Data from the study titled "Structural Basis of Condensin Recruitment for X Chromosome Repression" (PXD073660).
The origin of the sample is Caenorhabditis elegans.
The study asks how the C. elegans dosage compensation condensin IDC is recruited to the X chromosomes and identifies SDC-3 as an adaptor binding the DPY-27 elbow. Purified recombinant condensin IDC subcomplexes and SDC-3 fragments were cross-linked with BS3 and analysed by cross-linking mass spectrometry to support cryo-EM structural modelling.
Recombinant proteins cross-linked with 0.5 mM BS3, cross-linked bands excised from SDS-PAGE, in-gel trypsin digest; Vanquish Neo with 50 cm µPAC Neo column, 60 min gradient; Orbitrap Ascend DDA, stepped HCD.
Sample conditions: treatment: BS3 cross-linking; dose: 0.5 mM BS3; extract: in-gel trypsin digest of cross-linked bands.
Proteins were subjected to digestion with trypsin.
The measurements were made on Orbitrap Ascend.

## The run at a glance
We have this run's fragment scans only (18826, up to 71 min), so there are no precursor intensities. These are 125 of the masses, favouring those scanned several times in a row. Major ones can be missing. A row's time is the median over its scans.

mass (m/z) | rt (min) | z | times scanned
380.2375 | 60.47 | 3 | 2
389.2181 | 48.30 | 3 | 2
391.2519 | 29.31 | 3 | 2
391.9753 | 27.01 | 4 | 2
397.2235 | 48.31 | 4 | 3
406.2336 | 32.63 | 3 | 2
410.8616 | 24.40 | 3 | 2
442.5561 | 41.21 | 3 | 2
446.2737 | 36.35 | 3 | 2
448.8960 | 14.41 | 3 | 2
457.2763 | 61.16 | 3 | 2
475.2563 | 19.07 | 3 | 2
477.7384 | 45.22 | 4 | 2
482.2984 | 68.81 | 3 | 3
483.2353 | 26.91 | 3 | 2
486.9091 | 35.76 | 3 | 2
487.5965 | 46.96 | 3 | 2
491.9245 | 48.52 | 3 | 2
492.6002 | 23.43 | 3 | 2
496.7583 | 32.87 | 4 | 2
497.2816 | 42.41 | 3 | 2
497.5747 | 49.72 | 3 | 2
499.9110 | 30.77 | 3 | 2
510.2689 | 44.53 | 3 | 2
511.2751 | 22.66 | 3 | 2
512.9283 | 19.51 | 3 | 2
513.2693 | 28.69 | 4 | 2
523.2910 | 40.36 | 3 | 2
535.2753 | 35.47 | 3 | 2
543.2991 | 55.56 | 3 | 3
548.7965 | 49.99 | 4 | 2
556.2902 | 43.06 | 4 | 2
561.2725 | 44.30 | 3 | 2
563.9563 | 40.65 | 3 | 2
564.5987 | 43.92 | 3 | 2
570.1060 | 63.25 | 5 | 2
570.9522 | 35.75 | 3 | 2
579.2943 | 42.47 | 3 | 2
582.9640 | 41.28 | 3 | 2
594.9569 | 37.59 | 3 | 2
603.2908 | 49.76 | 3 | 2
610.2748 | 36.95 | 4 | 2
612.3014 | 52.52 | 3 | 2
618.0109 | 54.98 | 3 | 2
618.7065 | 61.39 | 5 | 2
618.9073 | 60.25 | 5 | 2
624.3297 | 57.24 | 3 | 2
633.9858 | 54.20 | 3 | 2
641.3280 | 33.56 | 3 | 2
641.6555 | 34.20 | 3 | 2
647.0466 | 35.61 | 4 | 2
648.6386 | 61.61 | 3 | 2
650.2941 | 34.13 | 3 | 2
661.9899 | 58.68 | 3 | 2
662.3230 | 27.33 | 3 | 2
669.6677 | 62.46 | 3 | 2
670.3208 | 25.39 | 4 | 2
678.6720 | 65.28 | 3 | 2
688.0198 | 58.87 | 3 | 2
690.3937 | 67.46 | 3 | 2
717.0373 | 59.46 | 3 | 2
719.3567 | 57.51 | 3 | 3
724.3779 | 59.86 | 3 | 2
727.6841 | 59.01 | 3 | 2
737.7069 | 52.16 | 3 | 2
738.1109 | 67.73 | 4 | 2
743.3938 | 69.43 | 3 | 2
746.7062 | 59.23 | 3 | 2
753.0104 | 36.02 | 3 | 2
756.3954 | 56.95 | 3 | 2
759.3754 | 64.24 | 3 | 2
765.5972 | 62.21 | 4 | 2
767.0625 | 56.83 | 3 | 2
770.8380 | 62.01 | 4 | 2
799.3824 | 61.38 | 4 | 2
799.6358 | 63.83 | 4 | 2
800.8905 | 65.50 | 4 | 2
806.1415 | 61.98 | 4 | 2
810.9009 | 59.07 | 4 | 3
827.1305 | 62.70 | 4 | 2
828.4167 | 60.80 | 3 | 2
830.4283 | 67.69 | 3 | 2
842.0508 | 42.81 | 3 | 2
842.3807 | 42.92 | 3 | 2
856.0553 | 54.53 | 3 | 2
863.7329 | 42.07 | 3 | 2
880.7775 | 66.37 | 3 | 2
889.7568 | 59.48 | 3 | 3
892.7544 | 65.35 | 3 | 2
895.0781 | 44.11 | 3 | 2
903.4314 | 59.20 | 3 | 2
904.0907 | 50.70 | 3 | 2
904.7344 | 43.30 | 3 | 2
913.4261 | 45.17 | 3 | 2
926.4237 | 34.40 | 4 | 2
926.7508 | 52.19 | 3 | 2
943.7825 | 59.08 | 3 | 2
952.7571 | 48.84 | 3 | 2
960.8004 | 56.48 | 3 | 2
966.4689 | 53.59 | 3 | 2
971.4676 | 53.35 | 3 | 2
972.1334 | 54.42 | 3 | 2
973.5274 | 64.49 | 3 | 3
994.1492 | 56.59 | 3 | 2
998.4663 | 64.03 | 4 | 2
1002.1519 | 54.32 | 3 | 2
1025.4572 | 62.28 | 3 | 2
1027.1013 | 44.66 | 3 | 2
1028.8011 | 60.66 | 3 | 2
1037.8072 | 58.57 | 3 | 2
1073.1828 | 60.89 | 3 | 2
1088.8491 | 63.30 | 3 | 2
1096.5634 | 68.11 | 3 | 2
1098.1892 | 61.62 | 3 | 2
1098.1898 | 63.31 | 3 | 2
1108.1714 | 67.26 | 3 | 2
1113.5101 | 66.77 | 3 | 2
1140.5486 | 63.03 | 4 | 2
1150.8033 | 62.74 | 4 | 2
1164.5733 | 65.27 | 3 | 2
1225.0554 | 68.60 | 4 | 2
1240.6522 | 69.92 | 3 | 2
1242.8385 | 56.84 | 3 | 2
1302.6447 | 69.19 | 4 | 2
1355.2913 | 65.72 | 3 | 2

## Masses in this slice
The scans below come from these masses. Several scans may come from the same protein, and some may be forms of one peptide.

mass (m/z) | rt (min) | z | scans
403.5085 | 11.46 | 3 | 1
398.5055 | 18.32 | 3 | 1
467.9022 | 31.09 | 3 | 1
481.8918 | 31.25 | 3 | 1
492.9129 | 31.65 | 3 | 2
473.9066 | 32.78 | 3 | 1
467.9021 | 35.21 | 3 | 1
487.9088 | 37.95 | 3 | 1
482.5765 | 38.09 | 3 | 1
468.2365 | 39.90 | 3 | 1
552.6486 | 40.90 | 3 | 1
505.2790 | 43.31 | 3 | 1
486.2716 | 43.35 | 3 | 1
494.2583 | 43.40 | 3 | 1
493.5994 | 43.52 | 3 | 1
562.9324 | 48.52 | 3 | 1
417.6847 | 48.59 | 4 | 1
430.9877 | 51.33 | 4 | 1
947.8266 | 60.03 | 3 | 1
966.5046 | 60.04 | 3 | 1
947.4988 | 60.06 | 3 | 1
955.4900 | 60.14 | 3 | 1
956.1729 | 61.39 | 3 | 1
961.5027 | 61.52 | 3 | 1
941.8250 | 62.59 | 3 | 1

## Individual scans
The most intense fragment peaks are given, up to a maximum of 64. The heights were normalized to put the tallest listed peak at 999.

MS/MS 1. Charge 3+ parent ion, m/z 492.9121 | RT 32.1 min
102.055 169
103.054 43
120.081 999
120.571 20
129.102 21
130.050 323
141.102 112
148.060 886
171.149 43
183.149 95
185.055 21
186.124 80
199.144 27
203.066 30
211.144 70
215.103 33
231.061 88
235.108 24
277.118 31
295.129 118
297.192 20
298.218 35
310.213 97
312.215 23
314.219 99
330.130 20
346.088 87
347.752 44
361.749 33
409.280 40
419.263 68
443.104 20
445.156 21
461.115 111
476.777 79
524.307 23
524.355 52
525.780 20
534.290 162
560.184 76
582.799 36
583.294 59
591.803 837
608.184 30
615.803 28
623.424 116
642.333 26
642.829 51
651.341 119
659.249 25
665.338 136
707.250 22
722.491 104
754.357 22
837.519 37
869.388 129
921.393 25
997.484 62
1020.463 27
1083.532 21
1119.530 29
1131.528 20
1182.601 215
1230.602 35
Proposed peptide: K(cam)KPIVVDDDDFE (confidence 45%); (cam)-KKPIVVDDDDFE (confidence 25%); KK(cam)PIVVDDDDFE (confidence 15%)
What each peak is (top candidate): 102.055 is Imm-E, 120.081 is Imm-F, 130.050 is y1-H2O+, 148.060 is y1+, 171.149 is int. VV-CO, 183.149 is int. PI-CO, 199.144 is int. VV, 203.066 is int. DD-CO, 211.144 is int. PI, 215.103 is int. VD, 231.061 is int. DD, 277.118 is y2-H2O+, 295.129 is y2+, 297.192 is b2-NH3+, 310.213 is int. PIV, 312.215 is b5++, 314.219 is b2+, 330.130 is int. VDD, 346.088 is int. DDD, 361.749 is b6++, 409.280 is int. PIVV, 419.263 is b7++, 445.156 is int. VDDD, 461.115 is int. DDDD, 476.777 is b8++, 524.307 is int. PIVVD, 524.355 is b4+, 525.780 is b9-NH3++, 534.290 is b9++, 582.799 is b10-H2O++, 583.294 is b10-NH3++, 591.803 is b10++, 623.424 is b5+, 665.338 is b11++, 722.491 is b6+, 837.519 is b7+, 1182.601 is b10+

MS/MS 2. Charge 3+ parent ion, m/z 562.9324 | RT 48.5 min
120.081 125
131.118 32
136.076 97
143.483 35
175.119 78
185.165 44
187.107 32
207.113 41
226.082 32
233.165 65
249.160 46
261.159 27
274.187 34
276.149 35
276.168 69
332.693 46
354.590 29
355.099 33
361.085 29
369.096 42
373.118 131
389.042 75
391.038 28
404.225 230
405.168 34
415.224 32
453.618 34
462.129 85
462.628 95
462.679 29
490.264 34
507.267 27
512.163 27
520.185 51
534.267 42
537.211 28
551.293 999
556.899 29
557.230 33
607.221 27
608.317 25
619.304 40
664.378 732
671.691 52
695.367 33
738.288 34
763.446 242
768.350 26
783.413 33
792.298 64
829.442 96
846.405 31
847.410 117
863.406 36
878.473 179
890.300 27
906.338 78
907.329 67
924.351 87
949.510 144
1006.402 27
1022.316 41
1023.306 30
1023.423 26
Proposed peptide: (cam)-QGM(ox)FSNADVLFQTR (confidence 35%)
What each peak is: 120.081 is Imm-F, 175.119 is y1+, 226.082 is b2-NH3+, 233.165 is int. LF-CO, 261.159 is int. LF, 276.149 is y4++, 276.168 is y2+, 332.693 is y5++, 373.118 is b3-NH3+, 404.225 is y3+, 490.264 is int. LFQT, 520.185 is b4-NH3+, 534.267 is y4-NH3+, 537.211 is b4+, 551.293 is y4+, 607.221 is b5-NH3+, 664.378 is y5+, 738.288 is b6+, 763.446 is y6+, 792.298 is b7-NH3+, 878.473 is y7+, 906.338 is b8-H2O+, 907.329 is b8-NH3+, 924.351 is b8+, 949.510 is y8+, 1006.402 is b9-NH3+, 1023.423 is b9+

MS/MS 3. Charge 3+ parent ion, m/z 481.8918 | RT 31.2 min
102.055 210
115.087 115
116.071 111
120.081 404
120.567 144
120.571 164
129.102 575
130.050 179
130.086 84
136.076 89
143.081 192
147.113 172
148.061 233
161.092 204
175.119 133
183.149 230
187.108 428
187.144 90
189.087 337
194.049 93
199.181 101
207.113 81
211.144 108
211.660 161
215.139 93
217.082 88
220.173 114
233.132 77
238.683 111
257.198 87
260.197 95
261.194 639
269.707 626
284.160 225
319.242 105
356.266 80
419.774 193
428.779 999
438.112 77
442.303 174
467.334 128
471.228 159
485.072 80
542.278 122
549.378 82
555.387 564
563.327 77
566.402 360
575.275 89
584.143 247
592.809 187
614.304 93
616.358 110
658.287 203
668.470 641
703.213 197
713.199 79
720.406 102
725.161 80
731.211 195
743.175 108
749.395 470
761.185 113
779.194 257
Proposed peptide: KKPIVVDDDDFE with an aluminium ion in place of three protons (+23.958 Da); the site is not settled (confidence 90%)
What each peak is: 102.055 is Imm-E, 120.081 is Imm-F, 129.102 is b2++, 130.050 is y1-H2O+, 148.061 is y1+, 257.198 is b2+, 467.334 is b4+, 485.072 is int. DDD(al)D, 549.378 is b5-NH3+, 566.402 is b5+, 575.275 is b10++, 658.287 is y11++, 761.185 is y6-H2O+, 779.194 is y6+

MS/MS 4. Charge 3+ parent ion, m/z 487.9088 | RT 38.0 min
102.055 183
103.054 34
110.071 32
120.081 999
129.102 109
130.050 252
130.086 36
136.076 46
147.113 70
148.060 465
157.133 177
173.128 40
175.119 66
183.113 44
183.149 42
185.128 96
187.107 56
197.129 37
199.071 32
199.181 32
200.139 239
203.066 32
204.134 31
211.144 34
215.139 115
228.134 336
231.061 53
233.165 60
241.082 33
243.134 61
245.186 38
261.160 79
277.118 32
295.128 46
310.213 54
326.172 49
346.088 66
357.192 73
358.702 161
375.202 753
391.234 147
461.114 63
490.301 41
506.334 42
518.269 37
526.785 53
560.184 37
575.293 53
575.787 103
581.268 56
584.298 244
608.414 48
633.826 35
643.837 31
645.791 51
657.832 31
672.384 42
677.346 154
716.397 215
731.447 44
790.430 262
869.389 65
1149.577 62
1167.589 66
Proposed peptide: not identified

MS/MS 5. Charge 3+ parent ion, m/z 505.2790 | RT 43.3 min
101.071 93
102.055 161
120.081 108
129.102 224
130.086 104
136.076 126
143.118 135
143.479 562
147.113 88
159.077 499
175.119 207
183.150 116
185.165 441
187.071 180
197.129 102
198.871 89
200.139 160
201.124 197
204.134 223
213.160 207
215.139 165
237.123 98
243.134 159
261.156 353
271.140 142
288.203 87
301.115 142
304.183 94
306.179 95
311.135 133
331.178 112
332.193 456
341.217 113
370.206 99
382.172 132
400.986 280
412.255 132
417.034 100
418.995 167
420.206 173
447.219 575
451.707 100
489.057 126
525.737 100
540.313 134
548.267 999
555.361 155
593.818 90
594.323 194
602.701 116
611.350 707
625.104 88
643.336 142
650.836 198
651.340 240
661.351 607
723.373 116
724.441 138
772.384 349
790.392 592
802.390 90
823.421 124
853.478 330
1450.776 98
Proposed peptide: unassigned

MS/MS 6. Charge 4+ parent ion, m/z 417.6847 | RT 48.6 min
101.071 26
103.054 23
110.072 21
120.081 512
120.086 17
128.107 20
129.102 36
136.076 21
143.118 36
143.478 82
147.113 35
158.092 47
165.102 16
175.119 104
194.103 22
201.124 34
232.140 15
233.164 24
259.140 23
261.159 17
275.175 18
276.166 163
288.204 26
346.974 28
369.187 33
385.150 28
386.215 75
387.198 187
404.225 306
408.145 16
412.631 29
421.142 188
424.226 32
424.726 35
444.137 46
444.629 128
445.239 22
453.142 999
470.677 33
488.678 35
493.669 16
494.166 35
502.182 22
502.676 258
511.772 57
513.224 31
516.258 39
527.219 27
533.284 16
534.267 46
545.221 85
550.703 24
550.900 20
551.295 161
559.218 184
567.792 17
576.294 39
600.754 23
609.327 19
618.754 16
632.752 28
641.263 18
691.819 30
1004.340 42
Proposed peptide: QGM(ox)FSNADVLFQTR plus a calcium ion in place of two protons (+37.947 Da), site not determined (confidence 40%)
What each peak is: 101.071 is a1+, 120.081 is Imm-F, 158.092 is a2+, 175.119 is y1+, 194.103 is y3-NH3++, 259.140 is y2-NH3+, 276.166 is y2+, 386.215 is y3-H2O+, 387.198 is y3-NH3+, 404.225 is y3+, 533.284 is y4-H2O+, 534.267 is y4-NH3+, 551.295 is y4+, 1004.340 is b9+

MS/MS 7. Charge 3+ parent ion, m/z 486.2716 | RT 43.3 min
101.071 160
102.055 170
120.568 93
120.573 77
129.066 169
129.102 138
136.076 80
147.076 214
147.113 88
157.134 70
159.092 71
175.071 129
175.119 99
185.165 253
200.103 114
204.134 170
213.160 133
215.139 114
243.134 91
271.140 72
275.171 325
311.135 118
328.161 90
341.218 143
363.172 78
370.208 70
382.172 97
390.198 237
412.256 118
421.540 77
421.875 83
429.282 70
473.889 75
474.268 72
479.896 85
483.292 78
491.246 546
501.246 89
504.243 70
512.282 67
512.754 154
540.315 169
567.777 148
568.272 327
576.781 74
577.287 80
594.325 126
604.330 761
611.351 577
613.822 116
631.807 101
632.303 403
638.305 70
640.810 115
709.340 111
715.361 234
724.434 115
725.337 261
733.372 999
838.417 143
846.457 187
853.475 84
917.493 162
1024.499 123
Proposed peptide: VLQAQALELTDAGK (confidence 99%)
What each peak is: 101.071 is Imm-Q, 102.055 is Imm-E, 129.066 is int. AG, 129.102 is y1-H2O+, 147.113 is y1+, 185.165 is a2+, 200.103 is int. QA, 204.134 is y2+, 213.160 is b2+, 215.139 is int. LT, 243.134 is int. LE, 271.140 is int. AQA, 275.171 is y3+, 328.161 is int. QAQ, 341.218 is b3+, 390.198 is y4+, 412.256 is b4+, 491.246 is y5+, 540.315 is b5+, 594.325 is b6-NH3+, 604.330 is y6+, 611.351 is b6+, 613.822 is y12-H2O++, 715.361 is y7-H2O+, 724.434 is b7+, 733.372 is y7+, 846.457 is y8+, 853.475 is b8+, 917.493 is y9+

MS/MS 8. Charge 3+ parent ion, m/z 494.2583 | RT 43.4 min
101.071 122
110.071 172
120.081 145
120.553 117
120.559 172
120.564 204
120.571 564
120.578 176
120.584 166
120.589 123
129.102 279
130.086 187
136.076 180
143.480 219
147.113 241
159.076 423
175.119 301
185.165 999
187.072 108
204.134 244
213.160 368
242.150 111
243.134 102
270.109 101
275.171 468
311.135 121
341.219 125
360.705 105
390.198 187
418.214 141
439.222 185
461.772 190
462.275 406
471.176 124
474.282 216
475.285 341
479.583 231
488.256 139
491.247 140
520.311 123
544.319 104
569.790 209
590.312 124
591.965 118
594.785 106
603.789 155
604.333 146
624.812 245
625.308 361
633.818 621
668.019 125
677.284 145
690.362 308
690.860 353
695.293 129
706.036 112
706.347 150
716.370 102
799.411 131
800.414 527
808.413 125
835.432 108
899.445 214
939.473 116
Compared with scan 7, this peptide measures about 23.96 Da heavier. Shared peaks include scan 7's b2+, b3+, y1+, y2+, y3+, y4+, y5+ and y6+.
Proposed peptide: VLQAQALELTDAGK with an aluminium ion in place of three protons (+23.958 Da); the site is not settled (confidence 90%)
What each peak is: 101.071 is Imm-Q, 129.102 is y1-H2O+, 130.086 is y1-NH3+, 147.113 is y1+, 185.165 is a2+, 204.134 is y2+, 213.160 is b2+, 275.171 is y3+, 341.219 is b3+, 390.198 is y4+, 488.256 is prec-H2O+++, 491.247 is y5+, 604.333 is y6+

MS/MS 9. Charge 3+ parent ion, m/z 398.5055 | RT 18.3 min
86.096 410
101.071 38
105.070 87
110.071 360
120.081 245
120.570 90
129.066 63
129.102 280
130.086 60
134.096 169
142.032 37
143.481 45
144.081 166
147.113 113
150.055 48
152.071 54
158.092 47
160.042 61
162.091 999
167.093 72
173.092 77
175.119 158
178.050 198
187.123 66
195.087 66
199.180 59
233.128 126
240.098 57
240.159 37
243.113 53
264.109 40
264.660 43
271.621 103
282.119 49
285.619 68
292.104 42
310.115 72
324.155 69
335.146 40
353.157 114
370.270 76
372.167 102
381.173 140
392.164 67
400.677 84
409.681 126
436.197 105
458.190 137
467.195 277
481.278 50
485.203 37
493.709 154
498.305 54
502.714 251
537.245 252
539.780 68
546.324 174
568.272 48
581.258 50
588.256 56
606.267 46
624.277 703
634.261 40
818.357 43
Proposed peptide: (ac)-FADGHSTC(cam)TR (confidence 85%)
What each peak is: 110.071 is Imm-H, 120.081 is Imm-F, 158.092 is y1-NH3+, 162.091 is a1+, 167.093 is int. GH-CO, 175.119 is y1+, 195.087 is int. GH, 233.128 is a2+, 243.113 is b2-H2O+, 264.109 is int. GHS-H2O, 282.119 is int. GHS, 285.619 is b5++, 310.115 is int. DGH, 372.167 is y6-H2O++, 381.173 is y6++, 400.677 is y7-H2O++, 409.681 is y7++, 436.197 is y3+, 458.190 is y8-H2O++, 467.195 is y8++, 493.709 is y9-H2O++, 502.714 is y9++, 537.245 is y4+, 606.267 is y5-H2O+, 624.277 is y5+, 818.357 is y7+

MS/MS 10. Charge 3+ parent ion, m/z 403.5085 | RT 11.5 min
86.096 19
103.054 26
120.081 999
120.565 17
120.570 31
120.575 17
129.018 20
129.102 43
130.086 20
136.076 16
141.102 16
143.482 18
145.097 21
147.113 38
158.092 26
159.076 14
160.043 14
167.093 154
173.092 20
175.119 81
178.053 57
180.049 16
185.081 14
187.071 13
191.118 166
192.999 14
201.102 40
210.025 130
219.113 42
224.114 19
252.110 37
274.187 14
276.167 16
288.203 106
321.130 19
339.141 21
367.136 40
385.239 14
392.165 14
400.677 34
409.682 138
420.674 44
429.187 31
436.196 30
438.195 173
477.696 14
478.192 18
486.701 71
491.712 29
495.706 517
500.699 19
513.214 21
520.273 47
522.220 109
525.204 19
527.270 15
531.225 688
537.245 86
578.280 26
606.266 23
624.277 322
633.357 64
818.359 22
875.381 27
Against scan 9, the neutral mass is about 15.01 Da heavier. Recurring here: scan 9's y1+, y3+, y4+ and y5+.
Proposed peptide: FADGH(cam)STC(cam)TR (confidence 90%)
What each peak is: 120.081 is Imm-F, 158.092 is y1-NH3+, 159.076 is int. AD-CO, 175.119 is y1+, 187.071 is int. AD, 191.118 is a2+, 201.102 is b2-H2O+, 219.113 is b2+, 224.114 is int. GH(cam)-CO, 252.110 is int. GH(cam), 276.167 is y2+, 321.130 is int. GH(cam)S-H2O, 339.141 is int. GH(cam)S, 367.136 is int. DGH(cam), 400.677 is y6-H2O++, 409.682 is y6++, 429.187 is y7-H2O++, 436.196 is y3+, 438.195 is y7++, 486.701 is y8-H2O++, 495.706 is y8++, 522.220 is y9-H2O++, 531.225 is y9++, 537.245 is y4+, 606.266 is y5-H2O+, 624.277 is y5+, 818.359 is y6+, 875.381 is y7+

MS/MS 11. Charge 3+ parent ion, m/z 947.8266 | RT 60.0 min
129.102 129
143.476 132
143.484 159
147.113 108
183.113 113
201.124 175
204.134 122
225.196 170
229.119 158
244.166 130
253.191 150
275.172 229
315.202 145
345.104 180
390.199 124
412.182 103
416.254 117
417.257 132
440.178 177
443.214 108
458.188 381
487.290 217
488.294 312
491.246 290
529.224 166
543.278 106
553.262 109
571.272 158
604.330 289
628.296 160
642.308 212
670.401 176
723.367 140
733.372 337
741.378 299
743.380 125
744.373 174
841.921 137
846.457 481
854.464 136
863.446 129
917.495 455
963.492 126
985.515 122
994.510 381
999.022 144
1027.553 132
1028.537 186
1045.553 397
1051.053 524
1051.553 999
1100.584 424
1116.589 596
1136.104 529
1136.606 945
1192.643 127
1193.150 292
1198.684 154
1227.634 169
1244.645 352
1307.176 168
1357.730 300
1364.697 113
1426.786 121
Compared with scan 7, this peptide measures about 1384.66 Da heavier. The peaks in common include scan 7's y2+, y3+, y4+, y5+, y6+, y7+, y8+ and y9+.
Proposed peptide: LN(deam)GGDIAVLC(cam)QDKVLQAQALELTDAGK (confidence 98%)
What each peak is: 129.102 is y1-H2O+, 147.113 is y1+, 201.124 is a2+, 204.134 is y2+, 229.119 is b2+, 275.172 is y3+, 345.104 is int. N(deam)GGD, 390.199 is y4+, 440.178 is b5-H2O+, 458.188 is b5+, 491.246 is y5+, 543.278 is a6+, 553.262 is b6-H2O+, 571.272 is b6+, 604.330 is y6+, 642.308 is b7+, 723.367 is b8-H2O+, 733.372 is y7+, 741.378 is b8+, 846.457 is y8+, 854.464 is b9+, 863.446 is b16++, 917.495 is y9+, 994.510 is y18++, 1045.553 is y10+, 1051.053 is y19++, 1051.553 is y19++ 13C, 1100.584 is y20++, 1116.589 is y11+, 1136.104 is y21++, 1136.606 is y21++ 13C, 1192.643 is y22++, 1193.150 is y22++ 13C, 1244.645 is y12+, 1307.176 is y25++, 1357.730 is y13+, 1364.697 is y26++

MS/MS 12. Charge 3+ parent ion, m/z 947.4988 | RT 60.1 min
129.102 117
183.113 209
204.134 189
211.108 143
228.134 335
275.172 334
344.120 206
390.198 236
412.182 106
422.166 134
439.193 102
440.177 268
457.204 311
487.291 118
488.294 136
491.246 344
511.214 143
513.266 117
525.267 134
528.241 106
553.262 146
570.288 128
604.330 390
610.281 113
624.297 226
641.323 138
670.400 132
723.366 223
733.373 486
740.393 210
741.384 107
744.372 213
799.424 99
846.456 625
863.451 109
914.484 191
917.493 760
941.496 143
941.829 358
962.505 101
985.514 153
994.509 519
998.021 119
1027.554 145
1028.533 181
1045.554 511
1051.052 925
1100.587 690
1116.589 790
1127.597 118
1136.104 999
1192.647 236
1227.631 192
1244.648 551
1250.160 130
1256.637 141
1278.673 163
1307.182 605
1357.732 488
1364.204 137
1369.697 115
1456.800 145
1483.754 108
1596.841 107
Compared with scan 11, the neutral mass is about 0.98 Da lighter. The peaks in common include scan 11's y12+, y13+, y18++, y19++, y20++, y21++, y22++ and y25++. Shifted by that mass: that scan's b2+ to 228.134, b5+ to 457.204, b6+ to 570.288, b7+ to 641.323, b8+ to 740.393.
Proposed peptide: LNGGDIAVLC(cam)QDKVLQAQALELTDAGK (confidence 99%)
What each peak is: 129.102 is y1-H2O+, 204.134 is y2+, 211.108 is b2-NH3+, 228.134 is b2+, 275.172 is y3+, 344.120 is int. NGGD, 390.198 is y4+, 439.193 is b5-H2O+, 440.177 is b5-NH3+, 457.204 is b5+, 491.246 is y5+, 553.262 is b6-NH3+, 570.288 is b6+, 604.330 is y6+, 624.297 is b7-NH3+, 641.323 is b7+, 723.366 is b8-NH3+, 733.373 is y7+, 740.393 is b8+, 846.456 is y8+, 917.493 is y9+, 941.496 is prec-H2O+++, 941.829 is prec-NH3+++, 962.505 is b18++, 994.509 is y18++, 998.021 is b19++, 1028.533 is y10-NH3+, 1045.554 is y10+, 1051.052 is y19++, 1100.587 is y20++, 1116.589 is y11+, 1127.597 is y21-NH3++, 1136.104 is y21++, 1192.647 is y22++, 1227.631 is y12-NH3+, 1244.648 is y12+, 1250.160 is y23++, 1278.673 is y24++, 1307.182 is y25++, 1357.732 is y13+, 1364.204 is y26++, 1456.800 is y14+, 1483.754 is b14+, 1596.841 is b15+

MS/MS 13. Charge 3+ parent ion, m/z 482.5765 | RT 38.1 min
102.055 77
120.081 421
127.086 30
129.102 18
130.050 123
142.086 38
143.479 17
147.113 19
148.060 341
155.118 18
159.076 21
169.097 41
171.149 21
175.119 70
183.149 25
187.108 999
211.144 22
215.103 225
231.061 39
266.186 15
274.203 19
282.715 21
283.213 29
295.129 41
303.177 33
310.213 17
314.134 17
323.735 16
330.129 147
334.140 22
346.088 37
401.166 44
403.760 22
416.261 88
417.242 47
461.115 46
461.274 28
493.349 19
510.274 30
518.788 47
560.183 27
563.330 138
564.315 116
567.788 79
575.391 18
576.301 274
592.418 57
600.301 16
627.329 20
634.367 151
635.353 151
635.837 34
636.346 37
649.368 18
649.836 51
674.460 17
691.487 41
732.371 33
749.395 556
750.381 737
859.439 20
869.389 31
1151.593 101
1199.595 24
Proposed peptide: (+26)-KKPIVVDDDDFE (confidence 90%)
What each peak is: 102.055 is Imm-E, 120.081 is Imm-F, 130.050 is y1-H2O+, 148.060 is y1+, 155.118 is b1+, 266.186 is b2-NH3+, 283.213 is b2+, 295.129 is y2+, 310.213 is int. PIV, 330.129 is int. VDD, 346.088 is int. DDD, 403.760 is b7++, 461.115 is int. DDDD, 461.274 is b8++, 493.349 is b4+, 510.274 is b9-NH3++, 518.788 is b9++, 567.788 is b10-NH3++, 575.391 is b5-NH3+, 576.301 is b10++, 592.418 is b5+, 649.836 is b11++, 674.460 is b6-NH3+, 691.487 is b6+, 1151.593 is b10+

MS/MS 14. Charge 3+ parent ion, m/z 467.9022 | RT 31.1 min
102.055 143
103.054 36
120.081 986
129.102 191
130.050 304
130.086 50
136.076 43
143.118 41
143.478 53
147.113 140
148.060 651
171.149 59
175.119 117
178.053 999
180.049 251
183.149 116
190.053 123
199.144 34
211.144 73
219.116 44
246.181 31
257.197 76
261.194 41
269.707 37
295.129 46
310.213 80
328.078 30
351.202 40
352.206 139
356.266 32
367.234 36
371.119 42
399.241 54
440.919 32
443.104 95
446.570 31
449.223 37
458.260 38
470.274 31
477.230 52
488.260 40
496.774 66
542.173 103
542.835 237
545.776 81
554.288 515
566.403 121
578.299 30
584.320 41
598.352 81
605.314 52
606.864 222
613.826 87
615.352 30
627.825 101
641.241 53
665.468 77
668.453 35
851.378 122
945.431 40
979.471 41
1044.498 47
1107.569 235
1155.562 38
Proposed peptide: KKPIVVDD(-h2o)DDFE (confidence 30%); KKPIVVD(-h2o)DDDFE (confidence 30%); KKPIVVDDD(-h2o)DFE (confidence 30%)
What each peak is (top candidate): 102.055 is Imm-E, 120.081 is Imm-F, 129.102 is b2++, 130.050 is y1-H2O+, 148.060 is y1+, 171.149 is int. VV-CO, 183.149 is int. PI-CO, 199.144 is int. VV, 211.144 is int. PI, 257.197 is b2+, 295.129 is y2+, 310.213 is int. PIV, 328.078 is int. DD(-h2o)D, 443.104 is int. DD(-h2o)DD, 488.260 is b9-NH3++, 496.774 is b9++, 545.776 is b10-NH3++, 554.288 is b10++, 566.403 is b5+, 627.825 is b11++, 665.468 is b6+, 1107.569 is b10+

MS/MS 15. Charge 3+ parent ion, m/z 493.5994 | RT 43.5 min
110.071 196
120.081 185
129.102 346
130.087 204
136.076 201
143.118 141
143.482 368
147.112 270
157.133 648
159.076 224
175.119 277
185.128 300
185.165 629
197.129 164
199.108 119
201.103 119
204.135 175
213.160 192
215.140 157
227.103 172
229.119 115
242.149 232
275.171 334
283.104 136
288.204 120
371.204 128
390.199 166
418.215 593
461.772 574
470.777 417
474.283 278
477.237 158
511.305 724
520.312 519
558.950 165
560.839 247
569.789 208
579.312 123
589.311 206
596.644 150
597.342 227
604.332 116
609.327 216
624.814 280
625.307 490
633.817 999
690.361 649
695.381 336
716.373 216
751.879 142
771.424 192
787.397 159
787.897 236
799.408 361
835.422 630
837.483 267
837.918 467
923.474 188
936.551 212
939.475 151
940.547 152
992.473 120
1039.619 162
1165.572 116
Compared with scan 7, the neutral mass is about 21.98 Da heavier. The peaks in common include that scan's b2+, y1+, y2+, y3+, y4+ and y6+. Moved by the same mass: that scan's y9+ to 939.475.
Proposed peptide: VLQAQALELTDAGK, carrying a sodium ion in place of a proton (+21.982 Da) at an undetermined site (confidence 90%)
What each peak is: 129.102 is y1-H2O+, 130.087 is y1-NH3+, 147.112 is y1+, 185.165 is a2+, 204.135 is y2+, 213.160 is b2+, 275.171 is y3+, 390.199 is y4+, 569.789 is y11++, 604.332 is y6+, 624.814 is y12-H2O++, 625.307 is y12-NH3++, 633.817 is y12++, 690.361 is y13++, 939.475 is y9+

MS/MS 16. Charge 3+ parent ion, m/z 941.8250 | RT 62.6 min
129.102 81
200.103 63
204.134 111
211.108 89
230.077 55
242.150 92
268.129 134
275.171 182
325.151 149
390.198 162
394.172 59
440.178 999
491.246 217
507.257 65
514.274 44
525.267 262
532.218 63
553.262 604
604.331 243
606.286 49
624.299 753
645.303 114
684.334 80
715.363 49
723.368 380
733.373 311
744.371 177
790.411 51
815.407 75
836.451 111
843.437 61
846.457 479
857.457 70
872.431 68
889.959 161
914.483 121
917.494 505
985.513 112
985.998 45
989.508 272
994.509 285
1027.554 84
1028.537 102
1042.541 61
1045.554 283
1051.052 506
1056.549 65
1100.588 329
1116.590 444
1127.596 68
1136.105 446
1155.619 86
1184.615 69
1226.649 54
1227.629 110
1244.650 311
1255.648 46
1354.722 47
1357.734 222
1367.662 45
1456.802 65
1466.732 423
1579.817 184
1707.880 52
Relative to scan 12, this peptide measures about 17.02 Da lighter. The peaks in common include that scan's y11+, y12+, y13+, y14+, y18++, y19++, y20++ and y21++. Moved by the same mass: that scan's b2+ to 211.108, b5+ to 440.178, b6+ to 553.262, b7+ to 624.299, b8+ to 723.368.
Proposed peptide: LN(-nh3)GGDIAVLC(cam)QDKVLQAQALELTDAGK (confidence 70%)
What each peak is: 129.102 is y1-H2O+, 200.103 is int. QA, 204.134 is y2+, 211.108 is b2+, 230.077 is int. GGD, 242.150 is int. LQ, 268.129 is b3+, 275.171 is y3+, 325.151 is b4+, 390.198 is y4+, 440.178 is b5+, 491.246 is y5+, 514.274 is y10-H2O++, 525.267 is a6+, 532.218 is int. C(cam)QDK, 553.262 is b6+, 604.331 is y6+, 606.286 is b7-H2O+, 624.299 is b7+, 684.334 is b13++, 715.363 is y7-H2O+, 723.368 is b8+, 733.373 is y7+, 790.411 is b15++, 836.451 is b9+, 846.457 is y8+, 889.959 is b17++, 917.494 is y9+, 985.513 is y18-H2O++, 985.998 is y18-NH3++, 989.508 is b19++, 994.509 is y18++, 1042.541 is y19-NH3++, 1045.554 is y10+, 1051.052 is y19++, 1100.588 is y20++, 1116.590 is y11+, 1127.596 is y21-NH3++, 1136.105 is y21++, 1226.649 is y12-H2O+, 1227.629 is y12-NH3+, 1244.650 is y12+, 1357.734 is y13+, 1367.662 is b13+, 1456.802 is y14+, 1466.732 is b14+, 1579.817 is b15+, 1707.880 is b16+

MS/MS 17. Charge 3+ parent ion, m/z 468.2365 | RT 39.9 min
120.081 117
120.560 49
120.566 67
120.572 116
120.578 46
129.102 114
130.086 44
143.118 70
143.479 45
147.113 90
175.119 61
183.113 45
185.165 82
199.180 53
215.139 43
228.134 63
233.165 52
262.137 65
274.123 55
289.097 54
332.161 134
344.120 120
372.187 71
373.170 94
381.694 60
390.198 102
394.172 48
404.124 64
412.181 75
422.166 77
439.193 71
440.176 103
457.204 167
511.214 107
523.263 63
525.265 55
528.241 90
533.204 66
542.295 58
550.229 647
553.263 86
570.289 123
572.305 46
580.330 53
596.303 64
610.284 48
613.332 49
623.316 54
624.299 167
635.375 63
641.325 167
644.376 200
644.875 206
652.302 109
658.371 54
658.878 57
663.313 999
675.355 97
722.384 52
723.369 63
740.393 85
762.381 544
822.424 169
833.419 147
Relative to scan 12, the neutral mass is about 1437.79 Da lighter. The peaks in common include scan 12's b2+, b5+, b6+, b7+ and b8+. Shifted by that mass, divided by the ion's charge: scan 12's y19++ to 332.161 (y5++ here), y20++ to 381.694 (y6++ here).
Proposed peptide: LNGGDIAVLC(cam)QDK (confidence 99%)
What each peak is: 129.102 is y1-H2O+, 130.086 is y1-NH3+, 147.113 is y1+, 228.134 is b2+, 262.137 is y2+, 274.123 is int. LC(cam), 289.097 is int. C(cam)Q, 332.161 is y5++, 344.120 is int. NGGD, 372.187 is y3-H2O+, 373.170 is y3-NH3+, 381.694 is y6++, 390.198 is y3+, 404.124 is int. C(cam)QD, 439.193 is b5-H2O+, 440.176 is b5-NH3+, 457.204 is b5+, 533.204 is y4-NH3+, 542.295 is a6+, 550.229 is y4+, 553.263 is b6-NH3+, 570.289 is b6+, 613.332 is a7+, 623.316 is b7-H2O+, 624.299 is b7-NH3+, 641.325 is b7+, 663.313 is y5+, 722.384 is b8-H2O+, 723.369 is b8-NH3+, 740.393 is b8+, 762.381 is y6+, 833.419 is y7+

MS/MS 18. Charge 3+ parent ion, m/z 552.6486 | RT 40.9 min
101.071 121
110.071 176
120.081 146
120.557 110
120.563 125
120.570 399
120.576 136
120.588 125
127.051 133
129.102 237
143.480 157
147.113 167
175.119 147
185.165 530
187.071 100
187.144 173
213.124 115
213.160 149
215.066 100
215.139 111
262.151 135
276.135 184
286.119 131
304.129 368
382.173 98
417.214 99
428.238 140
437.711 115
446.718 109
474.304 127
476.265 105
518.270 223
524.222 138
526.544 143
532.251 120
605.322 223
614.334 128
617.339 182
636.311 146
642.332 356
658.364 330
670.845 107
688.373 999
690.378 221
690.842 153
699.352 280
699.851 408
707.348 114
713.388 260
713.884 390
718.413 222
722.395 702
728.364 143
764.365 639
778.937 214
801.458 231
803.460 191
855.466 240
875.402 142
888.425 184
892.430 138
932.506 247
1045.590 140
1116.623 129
Against scan 7, the neutral mass is about 199.13 Da heavier. Shared peaks include scan 7's b2+ and y1+. Moved by the same mass: that scan's y3+ to 474.304 (y5+ here), y5+ to 690.378 (y7+ here), y6+ to 803.460 (y8+ here), y7+ to 932.506 (y9+ here), y8+ to 1045.590 (y10+ here).
Proposed peptide: VLQAQALELTDAGKAK (confidence 99%)
What each peak is: 101.071 is Imm-Q, 129.102 is y1-H2O+, 147.113 is y1+, 185.165 is a2+, 213.160 is b2+, 474.304 is y5+, 614.334 is y12-NH3++, 658.364 is y13++, 690.378 is y7+, 713.388 is y14-H2O++, 713.884 is y14-NH3++, 722.395 is y14++, 778.937 is y15++, 803.460 is y8+, 932.506 is y9+, 1045.590 is y10+, 1116.623 is y11+

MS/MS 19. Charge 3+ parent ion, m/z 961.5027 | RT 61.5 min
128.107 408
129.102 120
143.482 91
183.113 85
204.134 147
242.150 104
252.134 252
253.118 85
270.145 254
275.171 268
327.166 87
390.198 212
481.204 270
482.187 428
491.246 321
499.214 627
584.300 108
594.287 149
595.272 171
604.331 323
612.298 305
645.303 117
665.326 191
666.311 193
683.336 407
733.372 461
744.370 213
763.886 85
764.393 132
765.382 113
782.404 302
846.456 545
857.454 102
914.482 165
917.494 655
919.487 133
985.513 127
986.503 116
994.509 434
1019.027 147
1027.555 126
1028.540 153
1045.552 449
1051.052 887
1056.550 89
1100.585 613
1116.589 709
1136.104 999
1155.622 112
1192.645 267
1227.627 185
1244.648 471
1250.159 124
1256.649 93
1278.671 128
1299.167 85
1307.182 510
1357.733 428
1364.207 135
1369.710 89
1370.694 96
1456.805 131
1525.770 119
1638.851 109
Proposed peptide: none found

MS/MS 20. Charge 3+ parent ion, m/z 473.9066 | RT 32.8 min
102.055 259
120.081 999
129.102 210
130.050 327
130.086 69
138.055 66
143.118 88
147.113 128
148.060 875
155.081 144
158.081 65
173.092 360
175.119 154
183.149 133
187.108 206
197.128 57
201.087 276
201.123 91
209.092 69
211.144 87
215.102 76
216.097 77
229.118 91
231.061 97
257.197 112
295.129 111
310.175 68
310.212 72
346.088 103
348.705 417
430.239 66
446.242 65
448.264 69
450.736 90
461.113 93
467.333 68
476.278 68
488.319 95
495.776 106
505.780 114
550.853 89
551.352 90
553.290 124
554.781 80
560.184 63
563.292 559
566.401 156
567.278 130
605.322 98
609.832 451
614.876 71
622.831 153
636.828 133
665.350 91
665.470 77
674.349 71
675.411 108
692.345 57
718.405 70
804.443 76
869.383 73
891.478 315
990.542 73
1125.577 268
Against scan 3, the neutral mass is about 23.96 Da lighter. Shared peaks include that scan's b2+, b2++, b4+, b5+ and y1+. Moved by the same mass, divided by the ion's charge: that scan's b10++ to 563.292.
Proposed peptide: KKPIVVDDDDFE (confidence 99%)
What each peak is: 102.055 is Imm-E, 120.081 is Imm-F, 129.102 is b2++, 130.050 is y1-H2O+, 148.060 is y1+, 183.149 is int. PI-CO, 187.108 is int. VD-CO, 211.144 is int. PI, 215.102 is int. VD, 231.061 is int. DD, 257.197 is b2+, 295.129 is y2+, 310.212 is int. PIV, 346.088 is int. DDD, 448.264 is b8++, 461.113 is int. DDDD, 467.333 is b4+, 505.780 is b9++, 554.781 is b10-NH3++, 563.292 is b10++, 566.401 is b5+, 636.828 is b11++, 665.470 is b6+, 1125.577 is b10+

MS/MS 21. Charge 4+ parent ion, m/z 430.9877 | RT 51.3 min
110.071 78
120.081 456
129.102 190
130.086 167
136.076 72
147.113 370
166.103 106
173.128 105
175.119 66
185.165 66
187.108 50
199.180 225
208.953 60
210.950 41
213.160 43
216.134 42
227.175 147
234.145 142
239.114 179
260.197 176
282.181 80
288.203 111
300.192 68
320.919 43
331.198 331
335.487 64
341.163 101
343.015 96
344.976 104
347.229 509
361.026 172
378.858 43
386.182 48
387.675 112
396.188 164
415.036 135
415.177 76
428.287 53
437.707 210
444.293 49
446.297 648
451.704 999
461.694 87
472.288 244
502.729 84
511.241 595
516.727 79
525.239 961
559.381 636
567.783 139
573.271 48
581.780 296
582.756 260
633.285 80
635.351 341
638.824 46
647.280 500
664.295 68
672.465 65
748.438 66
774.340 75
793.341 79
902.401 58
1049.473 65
Proposed peptide: THFHHNQFIIVSLK (confidence 99%)
What each peak is: 110.071 is Imm-H, 120.081 is Imm-F, 129.102 is y1-H2O+, 130.086 is y1-NH3+, 147.113 is y1+, 185.165 is int. IV-CO, 187.108 is int. VS, 199.180 is int. II-CO, 213.160 is int. IV, 227.175 is int. II, 239.114 is b2+, 260.197 is y2+, 282.181 is int. IVS-H2O, 300.192 is int. IVS, 347.229 is y3+, 386.182 is b3+, 387.675 is b6++, 428.287 is y4-H2O+, 446.297 is y4+, 451.704 is b7++, 516.727 is b8-NH3++, 525.239 is b8++, 559.381 is y5+, 573.271 is b9-NH3++, 581.780 is b9++, 672.465 is y6+, 774.340 is b6+, 902.401 is b7+, 1049.473 is b8+

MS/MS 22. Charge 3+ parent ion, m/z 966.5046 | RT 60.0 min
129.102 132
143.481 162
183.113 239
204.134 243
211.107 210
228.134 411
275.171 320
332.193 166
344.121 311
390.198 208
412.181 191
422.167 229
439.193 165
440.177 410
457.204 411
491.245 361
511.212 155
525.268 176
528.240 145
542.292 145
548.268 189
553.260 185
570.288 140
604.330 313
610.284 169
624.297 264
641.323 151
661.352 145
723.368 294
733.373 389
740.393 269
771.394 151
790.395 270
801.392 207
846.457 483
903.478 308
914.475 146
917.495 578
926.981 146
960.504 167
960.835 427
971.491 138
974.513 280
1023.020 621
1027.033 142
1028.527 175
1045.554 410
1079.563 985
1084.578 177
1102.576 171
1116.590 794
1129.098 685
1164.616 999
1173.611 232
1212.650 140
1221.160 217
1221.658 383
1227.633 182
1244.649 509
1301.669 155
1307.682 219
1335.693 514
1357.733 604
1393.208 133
Compared with scan 12, the neutral mass is about 57.02 Da heavier. Recurring here: scan 12's y6+, y7+, y8+, y9+, y10+, y11+, y12+ and y13+. Shifted by that mass, divided by the ion's charge: scan 12's y18++ to 1023.020, y19++ to 1079.563, y20++ to 1129.098, y21++ to 1164.616, y22++ to 1221.160.
Proposed peptide: LNGGDIAVLC(cam)QDK(cam)VLQAQALELTDAGK (confidence 50%); LNGGDIAVLC(cam)QD(cam)KVLQAQALELTDAGK (confidence 20%)
What each peak is (top candidate): 129.102 is y1-H2O+, 204.134 is y2+, 211.107 is b2-NH3+, 228.134 is b2+, 275.171 is y3+, 344.121 is int. NGGD, 390.198 is y4+, 439.193 is b5-H2O+, 440.177 is b5-NH3+, 457.204 is b5+, 491.245 is y5+, 542.292 is a6+, 553.260 is b6-NH3+, 570.288 is b6+, 604.330 is y6+, 624.297 is b7-NH3+, 641.323 is b7+, 723.368 is b8-NH3+, 733.373 is y7+, 740.393 is b8+, 846.457 is y8+, 917.495 is y9+, 926.981 is b17++, 960.504 is prec-H2O+++, 960.835 is prec-NH3+++, 1023.020 is y18++, 1028.527 is y10-NH3+, 1045.554 is y10+, 1079.563 is y19++, 1116.590 is y11+, 1129.098 is y20++, 1164.616 is y21++, 1212.650 is y22-NH3++, 1221.160 is y22++, 1221.658 is y22++ 13C, 1244.649 is y12+, 1335.693 is y25++, 1357.733 is y13+

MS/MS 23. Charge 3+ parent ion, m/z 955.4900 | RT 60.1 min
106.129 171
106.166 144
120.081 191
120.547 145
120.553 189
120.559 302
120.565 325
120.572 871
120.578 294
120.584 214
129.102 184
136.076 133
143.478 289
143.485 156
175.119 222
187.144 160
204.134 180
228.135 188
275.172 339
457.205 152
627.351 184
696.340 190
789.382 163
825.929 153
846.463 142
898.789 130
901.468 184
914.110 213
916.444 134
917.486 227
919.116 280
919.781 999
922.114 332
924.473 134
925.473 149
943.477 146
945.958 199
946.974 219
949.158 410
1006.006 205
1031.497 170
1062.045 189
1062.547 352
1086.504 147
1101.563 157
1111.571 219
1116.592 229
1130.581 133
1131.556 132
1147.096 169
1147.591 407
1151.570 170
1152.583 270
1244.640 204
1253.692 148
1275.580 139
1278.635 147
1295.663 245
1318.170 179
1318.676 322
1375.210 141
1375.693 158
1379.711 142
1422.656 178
Proposed peptide: LNGGDIAVLC(cam)QDKVLQAQALELTDAGK with an aluminium ion in place of three protons (+23.958 Da); the site is not settled (confidence 40%)
What each peak is: 129.102 is y1-H2O+, 204.134 is y2+, 228.135 is b2+, 275.172 is y3+, 846.463 is y8+, 917.486 is y9+, 1116.592 is y11+, 1244.640 is y12+, 1295.663 is b24++

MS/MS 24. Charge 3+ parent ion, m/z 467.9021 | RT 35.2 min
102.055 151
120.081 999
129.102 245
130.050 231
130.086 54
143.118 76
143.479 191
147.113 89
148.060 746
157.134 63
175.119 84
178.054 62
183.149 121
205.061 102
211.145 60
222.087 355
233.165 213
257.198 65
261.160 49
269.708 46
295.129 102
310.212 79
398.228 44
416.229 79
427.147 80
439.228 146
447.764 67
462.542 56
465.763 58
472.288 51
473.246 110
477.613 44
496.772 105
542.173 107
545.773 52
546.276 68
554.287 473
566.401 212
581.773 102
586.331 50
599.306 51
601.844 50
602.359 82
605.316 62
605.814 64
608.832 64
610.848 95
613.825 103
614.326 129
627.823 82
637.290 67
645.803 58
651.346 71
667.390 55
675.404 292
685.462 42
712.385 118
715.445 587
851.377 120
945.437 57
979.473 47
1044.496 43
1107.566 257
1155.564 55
Proposed peptide: KKPIVVDDD(-h2o)DFE (confidence 25%); KKPIVVD(-h2o)DDDFE (confidence 25%); KKPIVVDD(-h2o)DDFE (confidence 25%); KKPIVVDDDD(-h2o)FE (confidence 5%)
What each peak is (top candidate): 102.055 is Imm-E, 120.081 is Imm-F, 129.102 is b2++, 130.050 is y1-H2O+, 148.060 is y1+, 183.149 is int. PI-CO, 211.145 is int. PI, 257.198 is b2+, 295.129 is y2+, 310.212 is int. PIV, 427.147 is int. VDDD(-h2o), 496.772 is b9++, 545.773 is b10-NH3++, 546.276 is b10-NH3++ 13C, 554.287 is b10++, 566.401 is b5+, 627.823 is b11++, 1107.566 is b10+

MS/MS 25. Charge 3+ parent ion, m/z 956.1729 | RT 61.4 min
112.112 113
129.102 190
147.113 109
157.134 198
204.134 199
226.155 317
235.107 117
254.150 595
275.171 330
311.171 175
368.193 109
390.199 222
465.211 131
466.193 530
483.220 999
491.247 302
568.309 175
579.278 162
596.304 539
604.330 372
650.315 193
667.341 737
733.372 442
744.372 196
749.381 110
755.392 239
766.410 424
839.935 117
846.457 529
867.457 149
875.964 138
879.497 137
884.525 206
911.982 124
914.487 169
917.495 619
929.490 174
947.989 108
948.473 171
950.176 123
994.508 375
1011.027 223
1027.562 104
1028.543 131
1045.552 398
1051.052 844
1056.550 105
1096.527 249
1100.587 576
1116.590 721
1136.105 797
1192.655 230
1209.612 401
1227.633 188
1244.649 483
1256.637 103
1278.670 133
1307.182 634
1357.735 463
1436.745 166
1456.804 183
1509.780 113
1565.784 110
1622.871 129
Proposed peptide: no confident match

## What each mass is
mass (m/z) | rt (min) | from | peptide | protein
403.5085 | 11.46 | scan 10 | FADGH(cam)STC(cam)TR | mix-1
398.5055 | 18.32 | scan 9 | (ac)-FADGHSTC(cam)TR | mix-1
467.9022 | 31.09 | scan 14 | KKPIVVDD(-h2o)DDFE (site uncertain) | mix-1
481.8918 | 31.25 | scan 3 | KKPIVVDDDDFE + an aluminium ion in place of three protons (+23.958 Da) (site open) | mix-1
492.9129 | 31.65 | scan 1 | K(cam)KPIVVDDDDFE (site uncertain) | mix-1
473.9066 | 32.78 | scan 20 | KKPIVVDDDDFE | mix-1
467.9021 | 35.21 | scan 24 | KKPIVVDDD(-h2o)DFE (site uncertain) | mix-1
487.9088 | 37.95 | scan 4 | no label | -
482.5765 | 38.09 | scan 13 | (+26)-KKPIVVDDDDFE | mix-1
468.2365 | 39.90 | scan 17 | LNGGDIAVLC(cam)QDK | mix-1
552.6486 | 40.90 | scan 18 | VLQAQALELTDAGKAK | mix-1
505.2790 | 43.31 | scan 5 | no label | -
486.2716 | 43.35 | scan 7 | VLQAQALELTDAGK | mix-1
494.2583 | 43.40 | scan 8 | VLQAQALELTDAGK, carrying an aluminium ion in place of three protons (+23.958 Da) at an undetermined site | mix-1
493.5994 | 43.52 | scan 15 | VLQAQALELTDAGK with a sodium ion in place of a proton (+21.982 Da); the site is not settled | mix-1
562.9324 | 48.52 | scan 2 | (cam)-QGM(ox)FSNADVLFQTR (only a guess) | mix-1, if the peptide is right
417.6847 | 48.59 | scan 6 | QGM(ox)FSNADVLFQTR plus a calcium ion in place of two protons (+37.947 Da), site not determined (only a guess) | mix-1, if the peptide is right
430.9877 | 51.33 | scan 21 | THFHHNQFIIVSLK | mix-1
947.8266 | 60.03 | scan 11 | LN(deam)GGDIAVLC(cam)QDKVLQAQALELTDAGK | mix-1
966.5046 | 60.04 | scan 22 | LNGGDIAVLC(cam)QDK(cam)VLQAQALELTDAGK (uncertain) | mix-1, if the peptide is right
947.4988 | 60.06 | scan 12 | LNGGDIAVLC(cam)QDKVLQAQALELTDAGK | mix-1
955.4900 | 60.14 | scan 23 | LNGGDIAVLC(cam)QDKVLQAQALELTDAGK, carrying an aluminium ion in place of three protons (+23.958 Da) at an undetermined site (only a guess) | mix-1, if the peptide is right
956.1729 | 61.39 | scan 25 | no label | -
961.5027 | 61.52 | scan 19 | no label | -
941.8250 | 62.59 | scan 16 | LN(-nh3)GGDIAVLC(cam)QDKVLQAQALELTDAGK (uncertain) | mix-1, if the peptide is right

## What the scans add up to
- Scans 1, 3, 7, 8, 9, 10, 11, 12, 13, 14, 15, 17, 18, 20, 21 and 24: 7 peptides of Mitotic chromosome and X-chromosome-associated protein mix-1 (mix-1, Q09591). These scans cover residues 1148-1161, 1176-1214 and 1233-1244 of its 1244 residues. Scans 2, 6, 16, 22 and 23 may belong here too.